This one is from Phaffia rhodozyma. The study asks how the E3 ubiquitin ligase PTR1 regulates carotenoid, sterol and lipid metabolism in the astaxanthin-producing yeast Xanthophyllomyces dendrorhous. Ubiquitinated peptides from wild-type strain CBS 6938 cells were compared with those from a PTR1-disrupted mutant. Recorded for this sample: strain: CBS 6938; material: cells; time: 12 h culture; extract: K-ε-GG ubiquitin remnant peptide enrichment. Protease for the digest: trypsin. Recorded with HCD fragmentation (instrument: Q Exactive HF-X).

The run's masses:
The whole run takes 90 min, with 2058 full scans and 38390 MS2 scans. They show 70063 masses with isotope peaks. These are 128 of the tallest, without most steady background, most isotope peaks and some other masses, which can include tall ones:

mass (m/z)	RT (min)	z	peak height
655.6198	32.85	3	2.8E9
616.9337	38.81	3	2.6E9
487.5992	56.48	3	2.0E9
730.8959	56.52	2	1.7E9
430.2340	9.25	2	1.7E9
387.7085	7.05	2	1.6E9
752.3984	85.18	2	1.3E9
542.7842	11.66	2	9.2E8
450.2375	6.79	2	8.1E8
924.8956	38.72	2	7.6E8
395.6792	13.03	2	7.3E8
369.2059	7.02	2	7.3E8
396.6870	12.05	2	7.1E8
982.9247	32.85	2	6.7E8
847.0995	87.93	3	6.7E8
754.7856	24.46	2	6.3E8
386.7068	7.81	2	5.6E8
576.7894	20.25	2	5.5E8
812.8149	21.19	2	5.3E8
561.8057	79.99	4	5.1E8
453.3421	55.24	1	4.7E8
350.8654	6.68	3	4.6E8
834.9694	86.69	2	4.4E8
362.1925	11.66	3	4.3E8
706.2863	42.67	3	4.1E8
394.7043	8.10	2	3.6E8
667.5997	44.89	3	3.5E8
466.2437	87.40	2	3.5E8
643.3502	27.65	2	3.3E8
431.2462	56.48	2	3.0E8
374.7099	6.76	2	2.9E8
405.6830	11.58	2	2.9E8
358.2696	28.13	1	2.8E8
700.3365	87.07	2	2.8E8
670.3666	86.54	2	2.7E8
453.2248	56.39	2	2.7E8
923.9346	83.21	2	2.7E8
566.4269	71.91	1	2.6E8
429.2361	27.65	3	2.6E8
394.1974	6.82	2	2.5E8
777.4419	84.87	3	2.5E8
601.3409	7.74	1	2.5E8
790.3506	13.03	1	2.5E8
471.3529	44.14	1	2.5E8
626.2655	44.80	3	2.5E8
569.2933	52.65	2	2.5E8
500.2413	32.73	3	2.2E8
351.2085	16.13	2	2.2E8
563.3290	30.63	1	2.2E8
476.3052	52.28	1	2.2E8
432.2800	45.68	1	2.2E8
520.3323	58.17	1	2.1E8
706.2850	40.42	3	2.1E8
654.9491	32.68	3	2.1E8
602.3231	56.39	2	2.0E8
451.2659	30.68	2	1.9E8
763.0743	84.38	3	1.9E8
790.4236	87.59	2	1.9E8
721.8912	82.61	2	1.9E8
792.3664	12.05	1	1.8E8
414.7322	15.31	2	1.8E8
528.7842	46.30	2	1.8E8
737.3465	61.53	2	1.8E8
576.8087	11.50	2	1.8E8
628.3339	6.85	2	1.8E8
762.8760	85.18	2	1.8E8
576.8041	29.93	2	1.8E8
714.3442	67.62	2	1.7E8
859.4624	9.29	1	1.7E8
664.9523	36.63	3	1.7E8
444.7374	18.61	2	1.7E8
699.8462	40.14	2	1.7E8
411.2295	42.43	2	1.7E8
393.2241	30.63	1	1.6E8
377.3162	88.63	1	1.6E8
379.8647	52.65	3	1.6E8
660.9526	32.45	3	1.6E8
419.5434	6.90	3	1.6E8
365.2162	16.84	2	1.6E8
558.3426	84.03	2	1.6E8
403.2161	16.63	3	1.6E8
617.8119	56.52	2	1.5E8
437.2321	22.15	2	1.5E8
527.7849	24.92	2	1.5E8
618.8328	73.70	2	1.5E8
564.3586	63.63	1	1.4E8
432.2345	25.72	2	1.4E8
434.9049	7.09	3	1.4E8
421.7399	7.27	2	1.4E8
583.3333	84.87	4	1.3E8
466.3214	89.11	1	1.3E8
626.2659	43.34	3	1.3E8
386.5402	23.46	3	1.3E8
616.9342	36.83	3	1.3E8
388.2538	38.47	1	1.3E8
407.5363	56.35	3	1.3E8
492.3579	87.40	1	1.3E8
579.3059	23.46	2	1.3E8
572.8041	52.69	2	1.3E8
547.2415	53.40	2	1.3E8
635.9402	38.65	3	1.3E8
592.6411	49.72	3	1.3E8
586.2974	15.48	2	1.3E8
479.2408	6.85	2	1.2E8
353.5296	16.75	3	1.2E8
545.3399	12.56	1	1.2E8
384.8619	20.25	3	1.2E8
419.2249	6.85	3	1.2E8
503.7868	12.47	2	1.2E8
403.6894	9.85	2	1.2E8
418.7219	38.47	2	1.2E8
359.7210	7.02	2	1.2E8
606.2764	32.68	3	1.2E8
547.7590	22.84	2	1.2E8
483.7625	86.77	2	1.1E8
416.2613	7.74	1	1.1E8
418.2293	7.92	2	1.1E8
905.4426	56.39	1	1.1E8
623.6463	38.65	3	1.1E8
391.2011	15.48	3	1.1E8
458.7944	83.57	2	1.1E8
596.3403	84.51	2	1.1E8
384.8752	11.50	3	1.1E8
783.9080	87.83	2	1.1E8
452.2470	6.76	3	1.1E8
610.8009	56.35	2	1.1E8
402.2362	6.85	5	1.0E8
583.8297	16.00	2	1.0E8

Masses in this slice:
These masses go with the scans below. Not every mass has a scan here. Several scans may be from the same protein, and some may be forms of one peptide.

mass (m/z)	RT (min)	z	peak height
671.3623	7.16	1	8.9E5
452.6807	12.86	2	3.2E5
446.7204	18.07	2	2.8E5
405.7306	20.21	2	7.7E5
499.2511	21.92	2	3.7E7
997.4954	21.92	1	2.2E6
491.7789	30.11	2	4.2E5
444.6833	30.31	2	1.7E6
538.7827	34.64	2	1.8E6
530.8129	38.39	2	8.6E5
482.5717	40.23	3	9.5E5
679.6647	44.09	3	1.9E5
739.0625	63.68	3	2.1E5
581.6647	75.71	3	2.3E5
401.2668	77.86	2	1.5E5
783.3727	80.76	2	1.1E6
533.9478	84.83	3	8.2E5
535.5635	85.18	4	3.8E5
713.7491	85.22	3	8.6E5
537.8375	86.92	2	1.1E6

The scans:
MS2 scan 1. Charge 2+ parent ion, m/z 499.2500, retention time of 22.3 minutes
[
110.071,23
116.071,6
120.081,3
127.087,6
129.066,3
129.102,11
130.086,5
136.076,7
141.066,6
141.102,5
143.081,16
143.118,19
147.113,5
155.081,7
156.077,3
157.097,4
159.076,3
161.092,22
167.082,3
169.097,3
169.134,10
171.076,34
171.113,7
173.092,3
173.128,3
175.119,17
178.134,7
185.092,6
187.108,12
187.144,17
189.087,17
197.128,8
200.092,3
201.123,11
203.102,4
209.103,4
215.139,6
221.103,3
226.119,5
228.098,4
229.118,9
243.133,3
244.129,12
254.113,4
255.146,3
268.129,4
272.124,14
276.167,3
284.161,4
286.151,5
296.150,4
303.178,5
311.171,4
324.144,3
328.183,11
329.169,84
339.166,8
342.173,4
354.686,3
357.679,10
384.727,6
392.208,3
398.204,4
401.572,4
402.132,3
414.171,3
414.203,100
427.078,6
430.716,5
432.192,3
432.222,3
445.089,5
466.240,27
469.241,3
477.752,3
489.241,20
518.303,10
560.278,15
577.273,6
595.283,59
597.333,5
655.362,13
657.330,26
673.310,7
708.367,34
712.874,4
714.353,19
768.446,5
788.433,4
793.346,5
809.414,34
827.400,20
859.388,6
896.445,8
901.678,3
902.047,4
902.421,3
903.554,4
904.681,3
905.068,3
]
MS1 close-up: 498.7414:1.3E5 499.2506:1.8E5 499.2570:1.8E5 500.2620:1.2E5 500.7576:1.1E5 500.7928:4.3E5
Call: TSTIEYQR (99%)
Ions assigned: 136.08: Imm-Y | 161.09: a2 | 171.08: b2-H2O | 175.12: y1 | 189.09: b2 | 272.12: b3-H2O | 286.15: y2-NH3 | 303.18: y2 | 354.69: y5++ | 466.24: y3 | 577.27: y4-H2O | 595.28: y4 | 708.37: y5 | 809.41: y6 | 896.45: y7

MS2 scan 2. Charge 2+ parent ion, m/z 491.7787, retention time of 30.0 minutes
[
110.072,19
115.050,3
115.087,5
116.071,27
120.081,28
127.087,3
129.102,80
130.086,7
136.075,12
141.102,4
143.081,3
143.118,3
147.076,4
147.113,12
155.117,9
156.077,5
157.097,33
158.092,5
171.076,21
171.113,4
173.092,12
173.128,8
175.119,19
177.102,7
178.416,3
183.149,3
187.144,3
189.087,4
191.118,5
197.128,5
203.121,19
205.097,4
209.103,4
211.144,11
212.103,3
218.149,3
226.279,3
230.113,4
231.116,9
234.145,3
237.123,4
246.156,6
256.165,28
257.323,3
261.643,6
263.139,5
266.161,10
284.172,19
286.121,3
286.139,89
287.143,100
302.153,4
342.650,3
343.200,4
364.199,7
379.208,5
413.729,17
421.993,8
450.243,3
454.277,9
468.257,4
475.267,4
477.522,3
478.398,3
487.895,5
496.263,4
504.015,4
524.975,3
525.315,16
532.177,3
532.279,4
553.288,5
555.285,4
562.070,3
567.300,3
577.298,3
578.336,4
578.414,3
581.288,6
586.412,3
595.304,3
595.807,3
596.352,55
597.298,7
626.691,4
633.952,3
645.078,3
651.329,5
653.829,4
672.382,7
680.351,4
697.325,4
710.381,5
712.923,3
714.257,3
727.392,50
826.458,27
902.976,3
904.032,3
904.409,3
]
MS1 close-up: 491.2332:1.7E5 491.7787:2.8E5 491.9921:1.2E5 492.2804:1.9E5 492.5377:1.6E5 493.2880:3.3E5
Call: GVVMAAGLHK (99%)
Ions assigned: 110.07: Imm-H | 129.10: a2 | 130.09: y1-NH3 | 147.11: y1 | 157.10: b2 | 256.17: b3 | 266.16: y2-H2O | 284.17: y2 | 302.15: int VMA | 364.20: y7++ | 379.21: int AGLH | 413.73: y8++ | 454.28: y4 | 525.32: y5 | 596.35: y6 | 727.39: y7 | 826.46: y8

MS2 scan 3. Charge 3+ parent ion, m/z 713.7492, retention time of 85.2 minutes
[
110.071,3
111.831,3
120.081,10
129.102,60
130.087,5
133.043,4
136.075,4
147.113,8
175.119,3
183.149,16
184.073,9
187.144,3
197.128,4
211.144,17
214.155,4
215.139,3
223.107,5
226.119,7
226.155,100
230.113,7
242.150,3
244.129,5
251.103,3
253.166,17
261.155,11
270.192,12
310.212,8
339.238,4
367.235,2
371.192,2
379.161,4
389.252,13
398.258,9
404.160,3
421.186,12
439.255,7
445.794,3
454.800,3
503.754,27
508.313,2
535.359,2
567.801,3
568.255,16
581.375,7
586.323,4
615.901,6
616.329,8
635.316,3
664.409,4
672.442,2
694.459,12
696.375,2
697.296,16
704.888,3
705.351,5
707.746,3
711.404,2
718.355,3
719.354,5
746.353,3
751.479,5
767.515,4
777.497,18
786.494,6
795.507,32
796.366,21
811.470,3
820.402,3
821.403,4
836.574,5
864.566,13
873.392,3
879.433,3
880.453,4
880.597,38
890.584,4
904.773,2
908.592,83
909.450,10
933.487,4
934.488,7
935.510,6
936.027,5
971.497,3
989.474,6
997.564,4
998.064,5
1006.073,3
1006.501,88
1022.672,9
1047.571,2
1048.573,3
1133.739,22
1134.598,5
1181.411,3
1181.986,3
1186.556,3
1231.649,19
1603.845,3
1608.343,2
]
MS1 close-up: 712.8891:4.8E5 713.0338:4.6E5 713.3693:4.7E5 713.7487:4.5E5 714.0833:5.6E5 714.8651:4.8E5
Call: LRPLTLTLPKPLVEFC[+57.0215]NK (99%)
Ions assigned: 120.08: Imm-F | 129.10: y1-H2O | 130.09: y1-NH3 | 133.04: Imm-C(cam) | 147.11: y1 | 175.12: b3-H2O++ | 183.15: int PL-CO | 187.14: int LT-CO | 197.13: int LT-H2O | 211.14: int PL | 215.14: int LT | 226.16: int PK | 244.13: y2-NH3 | 253.17: b2-NH3 | 261.16: y2 | 270.19: b2 | 310.21: int PLV | 339.24: int LPK | 389.25: b7-H2O++ | 398.26: b7++ | 404.16: y3-NH3 | 421.19: y3 | 439.26: int PLVE | 445.79: b8-H2O++ | 454.80: b8++ | 503.75: y8++ | 535.36: int PKPLV | 567.80: y9++ | 568.26: y4 | 581.38: b5 | 586.32: int PLVEF | 615.90: b11++ | 616.33: y10++ | 672.44: b12++ | 694.46: b6 | 697.30: y5 | 707.75: precursor-H2O+++ | 746.35: int PLVEFC[+57.0215] | 767.52: a7 | 777.50: b7-H2O | 786.49: b14++ | 795.51: b7 | 796.37: y6 | 880.60: a8 | 890.58: b8-H2O | 908.59: b8 | 909.45: y7 | 989.47: y8-NH3 | 1006.50: y8 | 1133.74: b10 | 1134.60: y9 | 1231.65: y10

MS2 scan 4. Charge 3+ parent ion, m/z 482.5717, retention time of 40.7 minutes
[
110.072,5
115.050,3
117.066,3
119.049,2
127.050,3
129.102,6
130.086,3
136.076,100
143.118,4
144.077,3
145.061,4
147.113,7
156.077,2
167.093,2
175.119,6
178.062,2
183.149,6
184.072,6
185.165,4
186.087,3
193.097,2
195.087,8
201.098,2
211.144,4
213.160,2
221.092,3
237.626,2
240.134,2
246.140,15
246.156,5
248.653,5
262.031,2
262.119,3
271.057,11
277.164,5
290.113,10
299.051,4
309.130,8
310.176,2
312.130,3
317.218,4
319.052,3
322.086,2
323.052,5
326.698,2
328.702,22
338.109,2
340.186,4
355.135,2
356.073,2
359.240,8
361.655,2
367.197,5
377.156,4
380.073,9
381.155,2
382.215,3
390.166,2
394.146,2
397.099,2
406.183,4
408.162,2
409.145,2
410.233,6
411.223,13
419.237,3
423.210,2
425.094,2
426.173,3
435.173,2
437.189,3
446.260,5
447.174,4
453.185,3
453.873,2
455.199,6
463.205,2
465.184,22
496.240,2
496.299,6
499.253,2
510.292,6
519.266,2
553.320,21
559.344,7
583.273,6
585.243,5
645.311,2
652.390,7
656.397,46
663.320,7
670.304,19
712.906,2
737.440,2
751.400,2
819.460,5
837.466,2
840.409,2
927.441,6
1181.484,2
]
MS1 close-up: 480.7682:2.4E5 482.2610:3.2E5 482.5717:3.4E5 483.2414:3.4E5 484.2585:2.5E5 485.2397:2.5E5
Call: GHNPISGISSEGYK (99%)
Ions assigned: 110.07: Imm-H | 129.10: y1-H2O | 130.09: y1-NH3 | 136.08: Imm-Y | 147.11: y1 | 167.09: a2 | 195.09: b2 | 309.13: b3 | 310.18: y2 | 367.20: y3 | 406.18: b4 | 496.24: y4 | 519.27: b5 | 583.27: y5 | 645.31: b7-H2O | 663.32: b7 | 670.30: y6 | 840.41: y8 | 927.44: y9
Likely also present: GSYPIEAVK/2 at m/z 482.26, with 145.06: b2 | 317.22: y3 | 446.26: y4 | 559.34: y5 | 656.40: y6 | 819.46: y7

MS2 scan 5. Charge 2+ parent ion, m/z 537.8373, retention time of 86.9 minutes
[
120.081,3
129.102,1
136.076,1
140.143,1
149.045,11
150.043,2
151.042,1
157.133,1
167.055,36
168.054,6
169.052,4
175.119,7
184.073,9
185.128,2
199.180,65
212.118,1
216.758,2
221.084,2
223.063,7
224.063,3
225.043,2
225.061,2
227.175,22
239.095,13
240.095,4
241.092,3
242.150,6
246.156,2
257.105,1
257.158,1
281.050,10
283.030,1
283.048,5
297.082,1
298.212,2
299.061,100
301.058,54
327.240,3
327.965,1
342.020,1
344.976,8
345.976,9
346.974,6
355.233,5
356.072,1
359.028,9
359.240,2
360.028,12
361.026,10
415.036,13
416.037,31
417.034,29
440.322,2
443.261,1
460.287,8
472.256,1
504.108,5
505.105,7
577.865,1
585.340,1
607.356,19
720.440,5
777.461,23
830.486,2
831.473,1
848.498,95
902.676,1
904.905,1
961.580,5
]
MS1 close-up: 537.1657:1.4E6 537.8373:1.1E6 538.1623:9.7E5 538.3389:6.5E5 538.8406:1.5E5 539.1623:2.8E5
Call: LIAGLFTLAR (99%)
Ions assigned: 120.08: Imm-F | 175.12: y1 | 199.18: a2 | 227.18: b2 | 242.15: int IAG | 246.16: y2 | 298.21: b3 | 327.24: a4 | 355.23: b4 | 359.24: y3 | 443.26: y4-NH3 | 460.29: y4 | 607.36: y5 | 720.44: y6 | 777.46: y7 | 830.49: y8-H2O | 831.47: y8-NH3 | 848.50: y8 | 961.58: y9

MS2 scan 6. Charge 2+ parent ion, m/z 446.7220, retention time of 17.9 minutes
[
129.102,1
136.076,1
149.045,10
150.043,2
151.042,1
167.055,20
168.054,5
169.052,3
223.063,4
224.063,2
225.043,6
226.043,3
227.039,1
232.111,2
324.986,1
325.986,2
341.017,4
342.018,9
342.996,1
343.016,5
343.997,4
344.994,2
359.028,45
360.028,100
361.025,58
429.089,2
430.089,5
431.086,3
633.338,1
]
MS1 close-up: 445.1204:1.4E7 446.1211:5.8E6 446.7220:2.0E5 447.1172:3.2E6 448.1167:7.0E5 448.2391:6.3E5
Call: C[+57.0215]VVMANAK (60%) or anything else (40%)
Ions assigned: 129.10: y1-H2O | 232.11: a2 | 633.34: y6

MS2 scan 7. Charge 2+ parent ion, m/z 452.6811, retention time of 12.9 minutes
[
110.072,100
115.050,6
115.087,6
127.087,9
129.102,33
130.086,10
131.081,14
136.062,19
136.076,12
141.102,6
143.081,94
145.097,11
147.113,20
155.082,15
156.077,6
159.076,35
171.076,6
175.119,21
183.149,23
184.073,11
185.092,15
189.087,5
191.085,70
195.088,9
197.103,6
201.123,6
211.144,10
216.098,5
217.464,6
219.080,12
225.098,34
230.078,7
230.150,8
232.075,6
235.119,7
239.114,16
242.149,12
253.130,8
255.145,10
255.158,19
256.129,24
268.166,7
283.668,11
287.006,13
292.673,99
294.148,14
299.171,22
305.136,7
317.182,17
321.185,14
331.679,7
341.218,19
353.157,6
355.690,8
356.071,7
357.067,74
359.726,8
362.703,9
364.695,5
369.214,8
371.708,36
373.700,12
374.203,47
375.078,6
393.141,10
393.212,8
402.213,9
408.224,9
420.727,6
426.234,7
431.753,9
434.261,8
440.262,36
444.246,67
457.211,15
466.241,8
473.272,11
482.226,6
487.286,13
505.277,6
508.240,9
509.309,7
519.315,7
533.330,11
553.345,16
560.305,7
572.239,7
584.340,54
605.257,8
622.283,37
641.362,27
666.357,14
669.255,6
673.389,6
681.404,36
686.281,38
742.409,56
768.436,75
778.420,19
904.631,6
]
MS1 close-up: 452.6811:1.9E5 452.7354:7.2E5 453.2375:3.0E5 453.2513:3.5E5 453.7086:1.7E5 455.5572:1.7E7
Call: SMNDYM[+15.9949]K (90%)
Ions assigned: 129.10: y1-H2O | 130.09: y1-NH3 | 136.08: Imm-Y | 147.11: y1 | 191.09: a2 | 219.08: b2 | 230.15: y2-CH4SO | 294.15: y2 | 393.21: y3-CH4SO | 457.21: y3 | 508.24: y4-CH4SO | 572.24: y4 | 622.28: y5-CH4SO | 669.26: y5-NH3 | 686.28: y5
Likely also present: HSQLPAPR/2 at m/z 453.25, with 175.12: y1 | 225.10: b2 | 353.16: b3 | 440.26: y4 | 466.24: b4 | 553.35: y5 | 681.40: y6 | 768.44: y7

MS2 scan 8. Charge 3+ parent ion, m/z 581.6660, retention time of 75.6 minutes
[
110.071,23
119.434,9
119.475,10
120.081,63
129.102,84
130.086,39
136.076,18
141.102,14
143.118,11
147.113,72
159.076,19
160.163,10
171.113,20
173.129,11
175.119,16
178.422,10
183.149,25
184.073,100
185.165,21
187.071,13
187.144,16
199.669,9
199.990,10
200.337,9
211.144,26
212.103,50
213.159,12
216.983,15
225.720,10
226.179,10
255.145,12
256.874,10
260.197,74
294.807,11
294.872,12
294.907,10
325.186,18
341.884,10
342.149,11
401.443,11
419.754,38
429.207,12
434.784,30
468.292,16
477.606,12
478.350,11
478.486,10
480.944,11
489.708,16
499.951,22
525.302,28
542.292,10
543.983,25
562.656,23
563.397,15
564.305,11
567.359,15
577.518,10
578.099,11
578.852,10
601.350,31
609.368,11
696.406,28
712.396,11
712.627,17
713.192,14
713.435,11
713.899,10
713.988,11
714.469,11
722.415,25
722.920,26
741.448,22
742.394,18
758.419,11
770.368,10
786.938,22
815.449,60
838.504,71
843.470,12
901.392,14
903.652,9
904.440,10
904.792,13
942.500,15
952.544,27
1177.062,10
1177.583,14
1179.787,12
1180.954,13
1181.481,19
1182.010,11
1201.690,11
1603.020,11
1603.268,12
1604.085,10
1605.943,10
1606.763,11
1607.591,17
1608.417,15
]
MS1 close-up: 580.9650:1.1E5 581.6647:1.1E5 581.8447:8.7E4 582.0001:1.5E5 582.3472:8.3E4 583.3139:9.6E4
Call: LGEK[+114.0429]GFELRPLELK (85%) or anything else (15%)
Ions assigned: 120.08: Imm-F | 129.10: y1-H2O | 130.09: y1-NH3 | 143.12: a2 | 147.11: y1 | 171.11: b2 | 260.20: y2 | 429.21: b7-H2O++ | 434.78: y7++ | 542.29: b4 | 601.35: y10++ | 713.90: y11-NH3++ | 722.42: y11++ | 722.92: y11++ iso1 | 742.39: b12++ | 786.94: y12++ | 815.45: y13++ | 1201.69: y10
Likely also present: LPNPPLLDGVK/2 at m/z 581.85, with 211.14: b2 | 325.19: b3 | 741.45: y7 | 838.50: y8 | 952.54: y9

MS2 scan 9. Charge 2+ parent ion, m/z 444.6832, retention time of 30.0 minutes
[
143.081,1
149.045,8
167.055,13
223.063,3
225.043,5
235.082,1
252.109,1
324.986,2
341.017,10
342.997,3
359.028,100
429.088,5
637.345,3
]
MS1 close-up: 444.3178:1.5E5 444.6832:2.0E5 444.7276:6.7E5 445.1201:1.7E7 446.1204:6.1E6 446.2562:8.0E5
Call: SMNDYMK (60%) or anything else (40%)
Ions assigned: none made

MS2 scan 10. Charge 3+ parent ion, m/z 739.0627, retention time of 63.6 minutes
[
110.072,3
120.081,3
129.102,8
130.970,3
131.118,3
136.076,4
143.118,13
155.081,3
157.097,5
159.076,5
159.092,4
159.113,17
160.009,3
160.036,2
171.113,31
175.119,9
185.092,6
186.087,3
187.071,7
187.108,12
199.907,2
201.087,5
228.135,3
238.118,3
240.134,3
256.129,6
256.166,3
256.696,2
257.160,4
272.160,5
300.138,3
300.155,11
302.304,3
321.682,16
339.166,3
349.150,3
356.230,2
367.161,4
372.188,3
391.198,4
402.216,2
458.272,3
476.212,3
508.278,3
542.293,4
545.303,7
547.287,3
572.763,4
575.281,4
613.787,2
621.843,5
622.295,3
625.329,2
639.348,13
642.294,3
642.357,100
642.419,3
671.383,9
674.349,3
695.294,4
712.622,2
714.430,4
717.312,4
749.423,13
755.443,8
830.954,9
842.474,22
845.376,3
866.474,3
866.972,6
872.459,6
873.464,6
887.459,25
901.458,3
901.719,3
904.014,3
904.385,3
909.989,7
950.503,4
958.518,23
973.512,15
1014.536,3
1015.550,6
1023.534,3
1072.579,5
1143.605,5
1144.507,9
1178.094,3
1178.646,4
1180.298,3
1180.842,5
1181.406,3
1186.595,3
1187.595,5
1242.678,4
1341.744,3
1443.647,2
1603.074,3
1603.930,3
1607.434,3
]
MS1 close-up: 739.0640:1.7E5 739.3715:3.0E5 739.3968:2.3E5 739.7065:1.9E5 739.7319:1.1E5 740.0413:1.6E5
Call: VAEPSAYGVVVQKPNSSVIDR (99%)
Ions assigned: 136.08: Imm-Y | 143.12: a2 | 171.11: b2 | 175.12: y1 | 238.12: int PSA-H2O | 256.13: int PSA | 256.17: int GVV | 272.16: a3 | 300.16: b3 | 356.23: int VQK | 391.20: int AYGV | 476.21: int PSAYG | 508.28: y9++ | 575.28: int PSAYGV | 621.84: y11++ | 639.35: y18+++ | 671.38: y12++ | 749.42: y14++ | 830.95: y15++ | 866.47: y16++ | 866.97: y16++ iso1 | 887.46: y8 | 909.99: y17++ | 958.52: y18++ | 1015.55: y9 | 1143.61: y10 | 1242.68: y11 | 1341.74: y12

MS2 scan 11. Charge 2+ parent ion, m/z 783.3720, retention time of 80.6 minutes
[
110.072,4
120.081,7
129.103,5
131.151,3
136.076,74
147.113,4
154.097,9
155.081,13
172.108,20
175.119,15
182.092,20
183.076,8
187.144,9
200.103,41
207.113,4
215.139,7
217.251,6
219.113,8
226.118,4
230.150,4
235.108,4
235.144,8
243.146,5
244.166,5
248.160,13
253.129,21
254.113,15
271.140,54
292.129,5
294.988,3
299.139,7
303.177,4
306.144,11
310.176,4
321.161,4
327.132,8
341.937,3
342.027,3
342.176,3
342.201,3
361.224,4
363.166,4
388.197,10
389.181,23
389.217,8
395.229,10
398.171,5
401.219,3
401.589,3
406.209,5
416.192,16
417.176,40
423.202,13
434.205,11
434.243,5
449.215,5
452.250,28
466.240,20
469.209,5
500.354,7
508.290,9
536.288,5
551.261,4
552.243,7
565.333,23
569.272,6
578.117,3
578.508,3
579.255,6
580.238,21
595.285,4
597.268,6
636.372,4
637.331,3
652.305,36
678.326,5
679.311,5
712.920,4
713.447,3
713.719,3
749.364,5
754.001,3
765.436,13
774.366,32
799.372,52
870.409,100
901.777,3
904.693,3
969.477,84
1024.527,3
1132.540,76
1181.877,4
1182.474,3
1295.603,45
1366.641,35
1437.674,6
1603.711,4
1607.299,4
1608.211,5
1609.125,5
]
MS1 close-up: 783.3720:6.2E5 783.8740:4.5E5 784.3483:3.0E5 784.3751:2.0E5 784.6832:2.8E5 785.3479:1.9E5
Call: QAAYYVAFGEYGAR (99%)
Ions assigned: 120.08: Imm-F | 136.08: Imm-Y | 172.11: a2 | 175.12: y1 | 182.09: b2-H2O | 183.08: b2-NH3 | 200.10: b2 | 207.11: int AY-CO | 219.11: int AF | 235.11: int AY | 243.15: a3 | 253.13: b3-H2O | 254.11: b3-NH3 | 271.14: b3 | 292.13: int YGA | 299.14: int YY-CO | 303.18: y3 | 306.14: int AAY | 327.13: int YY | 398.17: int AYY | 406.21: a4 | 416.19: b4-H2O | 417.18: b4-NH3 | 434.21: b4 | 449.22: y4-NH3 | 466.24: y4 | 469.21: int AAYY | 569.27: a5 | 579.26: b5-H2O | 580.24: b5-NH3 | 595.29: y5 | 597.27: b5 | 652.31: y6 | 678.33: b6-H2O | 679.31: b6-NH3 | 749.36: b7-H2O | 774.37: precursor-H2O++ | 799.37: y7 | 870.41: y8 | 969.48: y9 | 1132.54: y10 | 1295.60: y11 | 1366.64: y12 | 1437.67: y13

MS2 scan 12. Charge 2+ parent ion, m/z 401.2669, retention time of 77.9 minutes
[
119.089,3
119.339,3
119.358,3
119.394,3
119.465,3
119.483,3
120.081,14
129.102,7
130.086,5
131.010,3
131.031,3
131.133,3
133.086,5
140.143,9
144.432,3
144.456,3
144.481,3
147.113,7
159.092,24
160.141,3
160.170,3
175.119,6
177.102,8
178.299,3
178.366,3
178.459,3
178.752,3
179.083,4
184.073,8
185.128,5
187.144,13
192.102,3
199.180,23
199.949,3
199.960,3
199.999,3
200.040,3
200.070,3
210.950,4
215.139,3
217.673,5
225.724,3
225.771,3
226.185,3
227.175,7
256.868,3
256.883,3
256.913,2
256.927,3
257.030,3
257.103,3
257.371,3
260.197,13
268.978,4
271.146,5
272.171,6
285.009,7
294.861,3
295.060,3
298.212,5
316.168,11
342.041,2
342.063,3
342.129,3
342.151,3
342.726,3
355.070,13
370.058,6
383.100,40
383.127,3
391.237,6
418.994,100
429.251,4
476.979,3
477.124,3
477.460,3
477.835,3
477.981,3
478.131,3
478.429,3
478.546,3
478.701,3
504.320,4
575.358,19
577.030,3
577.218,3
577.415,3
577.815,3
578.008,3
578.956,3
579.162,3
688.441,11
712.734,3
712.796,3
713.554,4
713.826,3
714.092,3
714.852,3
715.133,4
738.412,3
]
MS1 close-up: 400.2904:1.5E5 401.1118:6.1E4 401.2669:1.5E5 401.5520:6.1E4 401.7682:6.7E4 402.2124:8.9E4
Call: ILALMLK (95%)
Ions assigned: 129.10: y1-H2O | 130.09: y1-NH3 | 147.11: y1 | 199.18: a2 | 227.18: b2 | 260.20: y2 | 298.21: b3 | 391.24: y3 | 504.32: y4 | 575.36: y5 | 688.44: y6

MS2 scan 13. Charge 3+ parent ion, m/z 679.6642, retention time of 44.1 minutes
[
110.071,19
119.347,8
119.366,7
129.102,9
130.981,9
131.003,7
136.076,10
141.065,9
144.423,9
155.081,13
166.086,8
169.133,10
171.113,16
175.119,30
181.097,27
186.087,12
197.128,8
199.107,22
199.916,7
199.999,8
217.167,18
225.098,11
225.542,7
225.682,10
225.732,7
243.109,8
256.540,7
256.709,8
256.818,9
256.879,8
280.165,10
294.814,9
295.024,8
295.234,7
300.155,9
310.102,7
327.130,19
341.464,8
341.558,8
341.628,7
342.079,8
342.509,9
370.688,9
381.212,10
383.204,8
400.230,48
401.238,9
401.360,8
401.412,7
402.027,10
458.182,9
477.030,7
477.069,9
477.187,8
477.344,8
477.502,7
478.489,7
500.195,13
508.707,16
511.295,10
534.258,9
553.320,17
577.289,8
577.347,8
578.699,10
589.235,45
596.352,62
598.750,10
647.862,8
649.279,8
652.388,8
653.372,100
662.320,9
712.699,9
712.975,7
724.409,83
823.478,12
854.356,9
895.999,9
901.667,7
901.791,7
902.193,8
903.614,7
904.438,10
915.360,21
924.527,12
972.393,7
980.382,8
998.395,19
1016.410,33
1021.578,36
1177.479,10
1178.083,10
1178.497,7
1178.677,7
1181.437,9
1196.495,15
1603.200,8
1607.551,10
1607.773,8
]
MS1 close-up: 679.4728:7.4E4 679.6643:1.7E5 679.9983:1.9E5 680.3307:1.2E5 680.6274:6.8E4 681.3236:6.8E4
Call: HSSYNPNDTPTVAGPVPAGR (99%)
Ions assigned: 110.07: Imm-H | 136.08: Imm-Y | 155.08: int GP | 169.13: int PV-CO | 171.11: int VA | 175.12: y1 | 181.10: int TP-H2O | 197.13: int PV | 199.11: int TP | 225.10: b2 | 300.16: int TPT | 327.13: int PND | 383.20: y4-NH3 | 400.23: y4 | 458.18: b8++ | 500.20: b9-NH3++ | 508.71: b9++ | 511.30: y11++ | 589.24: b5 | 596.35: y6 | 598.75: b11-H2O++ | 653.37: y7 | 724.41: y8 | 823.48: y9 | 915.36: b8 | 924.53: y10 | 998.40: b9-H2O | 1016.41: b9 | 1021.58: y11 | 1196.50: b11-H2O

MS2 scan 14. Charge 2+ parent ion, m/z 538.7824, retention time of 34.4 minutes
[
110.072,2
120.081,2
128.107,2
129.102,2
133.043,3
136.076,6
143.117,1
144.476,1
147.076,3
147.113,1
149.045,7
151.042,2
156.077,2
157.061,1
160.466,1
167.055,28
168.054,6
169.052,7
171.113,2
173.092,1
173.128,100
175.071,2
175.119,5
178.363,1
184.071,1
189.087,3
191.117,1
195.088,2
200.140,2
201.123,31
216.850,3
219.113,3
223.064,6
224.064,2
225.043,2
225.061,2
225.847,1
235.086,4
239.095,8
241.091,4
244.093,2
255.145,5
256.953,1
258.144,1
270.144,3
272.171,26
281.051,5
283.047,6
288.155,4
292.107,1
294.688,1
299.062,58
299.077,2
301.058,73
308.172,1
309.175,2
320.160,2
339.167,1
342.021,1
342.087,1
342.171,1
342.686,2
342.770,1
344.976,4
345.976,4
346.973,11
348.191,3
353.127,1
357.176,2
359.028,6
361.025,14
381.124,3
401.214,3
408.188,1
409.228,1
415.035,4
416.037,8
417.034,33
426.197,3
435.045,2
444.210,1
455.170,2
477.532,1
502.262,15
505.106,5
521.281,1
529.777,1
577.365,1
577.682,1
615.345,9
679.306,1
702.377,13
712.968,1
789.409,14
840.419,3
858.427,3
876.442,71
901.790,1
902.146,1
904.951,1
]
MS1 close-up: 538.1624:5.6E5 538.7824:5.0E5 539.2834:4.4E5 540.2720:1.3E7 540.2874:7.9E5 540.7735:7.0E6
Call: SISSSITEPR (99%)
Ions assigned: 147.08: int SS-CO | 157.06: int SS-H2O | 173.13: a2 | 175.07: int SS | 175.12: y1 | 201.12: b2 | 255.15: y2-NH3 | 270.14: b3-H2O | 272.17: y2 | 288.16: b3 | 342.69: y6-H2O++ | 357.18: b4-H2O | 401.21: y3 | 444.21: b5-H2O | 502.26: y4 | 529.78: precursor-H2O++ | 615.35: y5 | 702.38: y6 | 789.41: y7 | 858.43: y8-H2O | 876.44: y8

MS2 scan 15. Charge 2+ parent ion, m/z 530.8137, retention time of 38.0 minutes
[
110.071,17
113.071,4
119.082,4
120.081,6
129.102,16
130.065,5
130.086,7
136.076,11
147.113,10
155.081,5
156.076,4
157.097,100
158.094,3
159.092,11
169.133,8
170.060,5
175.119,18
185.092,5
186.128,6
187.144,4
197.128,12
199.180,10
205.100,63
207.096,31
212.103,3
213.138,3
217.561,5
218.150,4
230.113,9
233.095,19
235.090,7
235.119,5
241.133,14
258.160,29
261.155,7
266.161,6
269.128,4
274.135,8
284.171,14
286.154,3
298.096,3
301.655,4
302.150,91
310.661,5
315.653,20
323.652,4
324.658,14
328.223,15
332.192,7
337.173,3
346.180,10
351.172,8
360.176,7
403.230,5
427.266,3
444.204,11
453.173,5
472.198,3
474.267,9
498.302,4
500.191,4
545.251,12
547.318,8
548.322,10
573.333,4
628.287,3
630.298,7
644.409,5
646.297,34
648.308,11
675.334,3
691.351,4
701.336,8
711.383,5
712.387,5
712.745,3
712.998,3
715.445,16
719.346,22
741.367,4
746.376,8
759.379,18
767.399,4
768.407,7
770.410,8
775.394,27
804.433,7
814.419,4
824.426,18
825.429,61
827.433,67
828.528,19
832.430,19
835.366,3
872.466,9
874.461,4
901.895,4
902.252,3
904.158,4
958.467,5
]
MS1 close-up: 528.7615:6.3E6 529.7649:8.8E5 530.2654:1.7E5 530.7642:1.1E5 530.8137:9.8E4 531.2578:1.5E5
Call: TMLAK[+114.0429]ALAK (90%)
Ions assigned: 129.10: y1-H2O | 130.09: y1-NH3 | 147.11: y1 | 205.10: a2 | 218.15: y2 | 233.10: b2 | 346.18: b3 | 644.41: y5 | 712.39: b6-H2O | 715.45: y6 | 828.53: y7

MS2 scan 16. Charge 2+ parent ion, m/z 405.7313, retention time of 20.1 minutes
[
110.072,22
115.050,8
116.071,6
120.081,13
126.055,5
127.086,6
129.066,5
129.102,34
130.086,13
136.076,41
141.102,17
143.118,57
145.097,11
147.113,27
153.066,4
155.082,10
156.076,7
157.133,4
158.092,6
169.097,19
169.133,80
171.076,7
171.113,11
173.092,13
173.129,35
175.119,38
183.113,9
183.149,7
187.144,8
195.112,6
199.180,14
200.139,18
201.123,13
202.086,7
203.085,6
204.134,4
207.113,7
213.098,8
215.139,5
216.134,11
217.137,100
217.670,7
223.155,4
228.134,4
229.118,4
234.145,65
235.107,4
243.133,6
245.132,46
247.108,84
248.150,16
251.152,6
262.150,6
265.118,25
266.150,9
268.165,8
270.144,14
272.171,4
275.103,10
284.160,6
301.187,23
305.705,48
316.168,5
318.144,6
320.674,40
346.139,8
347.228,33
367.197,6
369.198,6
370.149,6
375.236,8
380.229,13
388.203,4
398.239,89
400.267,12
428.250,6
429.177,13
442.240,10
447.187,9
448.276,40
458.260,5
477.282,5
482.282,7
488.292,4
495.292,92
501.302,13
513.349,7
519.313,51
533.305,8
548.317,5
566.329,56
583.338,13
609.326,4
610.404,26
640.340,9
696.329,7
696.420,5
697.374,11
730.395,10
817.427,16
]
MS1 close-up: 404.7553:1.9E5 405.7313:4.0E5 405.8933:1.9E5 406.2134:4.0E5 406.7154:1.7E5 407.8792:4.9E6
Call: IMAPPPGK (99%)
Ions assigned: 129.10: y1-H2O | 130.09: y1-NH3 | 147.11: y1 | 204.13: y2 | 217.14: a2 | 245.13: b2 | 248.15: y5++ | 266.15: int APP | 284.16: y3-NH3 | 301.19: y3 | 316.17: b3 | 380.23: y4-H2O | 398.24: y4 | 495.29: y5 | 566.33: y6 | 697.37: y7

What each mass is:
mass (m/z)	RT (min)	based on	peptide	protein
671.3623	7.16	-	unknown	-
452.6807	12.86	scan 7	SMNDYM[+15.9949]K	Cytochrome c oxidase, subunit IV/COX5b (A0A0F7SIN0)
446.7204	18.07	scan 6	C[+57.0215]VVMANAK (uncertain)	mannose-1-phosphate guanylyltransferase (A0A0F7SRK3), if the peptide is right
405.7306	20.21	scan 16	IMAPPPGK	Cytochrome c oxidase, subunit IV/COX5b (A0A0F7SIN0)
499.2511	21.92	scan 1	TSTIEYQR	Cytochrome c oxidase, subunit IV/COX5b (A0A0F7SIN0)
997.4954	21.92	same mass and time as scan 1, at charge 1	TSTIEYQR	Cytochrome c oxidase, subunit IV/COX5b (A0A0F7SIN0)
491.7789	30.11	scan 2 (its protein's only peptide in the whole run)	GVVMAAGLHK	alanine--glyoxylate transaminase (A0A0F7SGW7) (rests on one peptide)
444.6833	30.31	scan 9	SMNDYMK (uncertain)	Cytochrome c oxidase, subunit IV/COX5b (A0A0F7SIN0), if the peptide is right
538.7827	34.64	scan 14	SISSSITEPR	mannose-1-phosphate guanylyltransferase (A0A0F7SRK3)
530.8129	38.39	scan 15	TMLAK[+114.0429]ALAK	Aaa-domain-containing protein (A0A0F7SQ08)
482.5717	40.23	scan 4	GHNPISGISSEGYK	Cytochrome c oxidase, subunit IV/COX5b (A0A0F7SIN0)
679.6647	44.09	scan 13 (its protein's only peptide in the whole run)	HSSYNPNDTPTVAGPVPAGR	Serine/threonine-protein phosphatase (A0A0F7SEQ1) (rests on one peptide)
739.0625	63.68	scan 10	VAEPSAYGVVVQKPNSSVIDR	mannose-1-phosphate guanylyltransferase (A0A0F7SRK3)
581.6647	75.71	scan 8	LGEK[+114.0429]GFELRPLELK	Aaa-domain-containing protein (A0A0F7SQ08)
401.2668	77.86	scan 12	ILALMLK	Aaa-domain-containing protein (A0A0F7SQ08)
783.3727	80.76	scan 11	QAAYYVAFGEYGAR	Cytochrome c oxidase, subunit IV/COX5b (A0A0F7SIN0)
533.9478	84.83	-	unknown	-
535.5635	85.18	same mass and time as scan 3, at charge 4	LRPLTLTLPKPLVEFC[+57.0215]NK	mannose-1-phosphate guanylyltransferase (A0A0F7SRK3)
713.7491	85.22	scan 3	LRPLTLTLPKPLVEFC[+57.0215]NK	mannose-1-phosphate guanylyltransferase (A0A0F7SRK3)
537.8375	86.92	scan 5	LIAGLFTLAR	Aaa-domain-containing protein (A0A0F7SQ08)

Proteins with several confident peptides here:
- Scans 1, 4, 7, 11 and 16: 5 peptides of Cytochrome c oxidase, subunit IV/COX5b (A0A0F7SIN0, Phaffia rhodozyma). These scans cover residues 93-106, 138-160 and 163-176 of its 182 residues. Scan 9 may belong here too.
- Scans 3, 10 and 14: 3 peptides of mannose-1-phosphate guanylyltransferase (A0A0F7SRK3, Phaffia rhodozyma). These scans cover residues 14-31, 167-187 and 380-389 of its 392 residues. Scan 6 may belong here too.
- Scans 5, 8, 12 and 15: 4 peptides of Aaa-domain-containing protein (A0A0F7SQ08, Phaffia rhodozyma). These scans cover residues 142-150, 175-184, 270-276 and 327-340 of its 356 residues.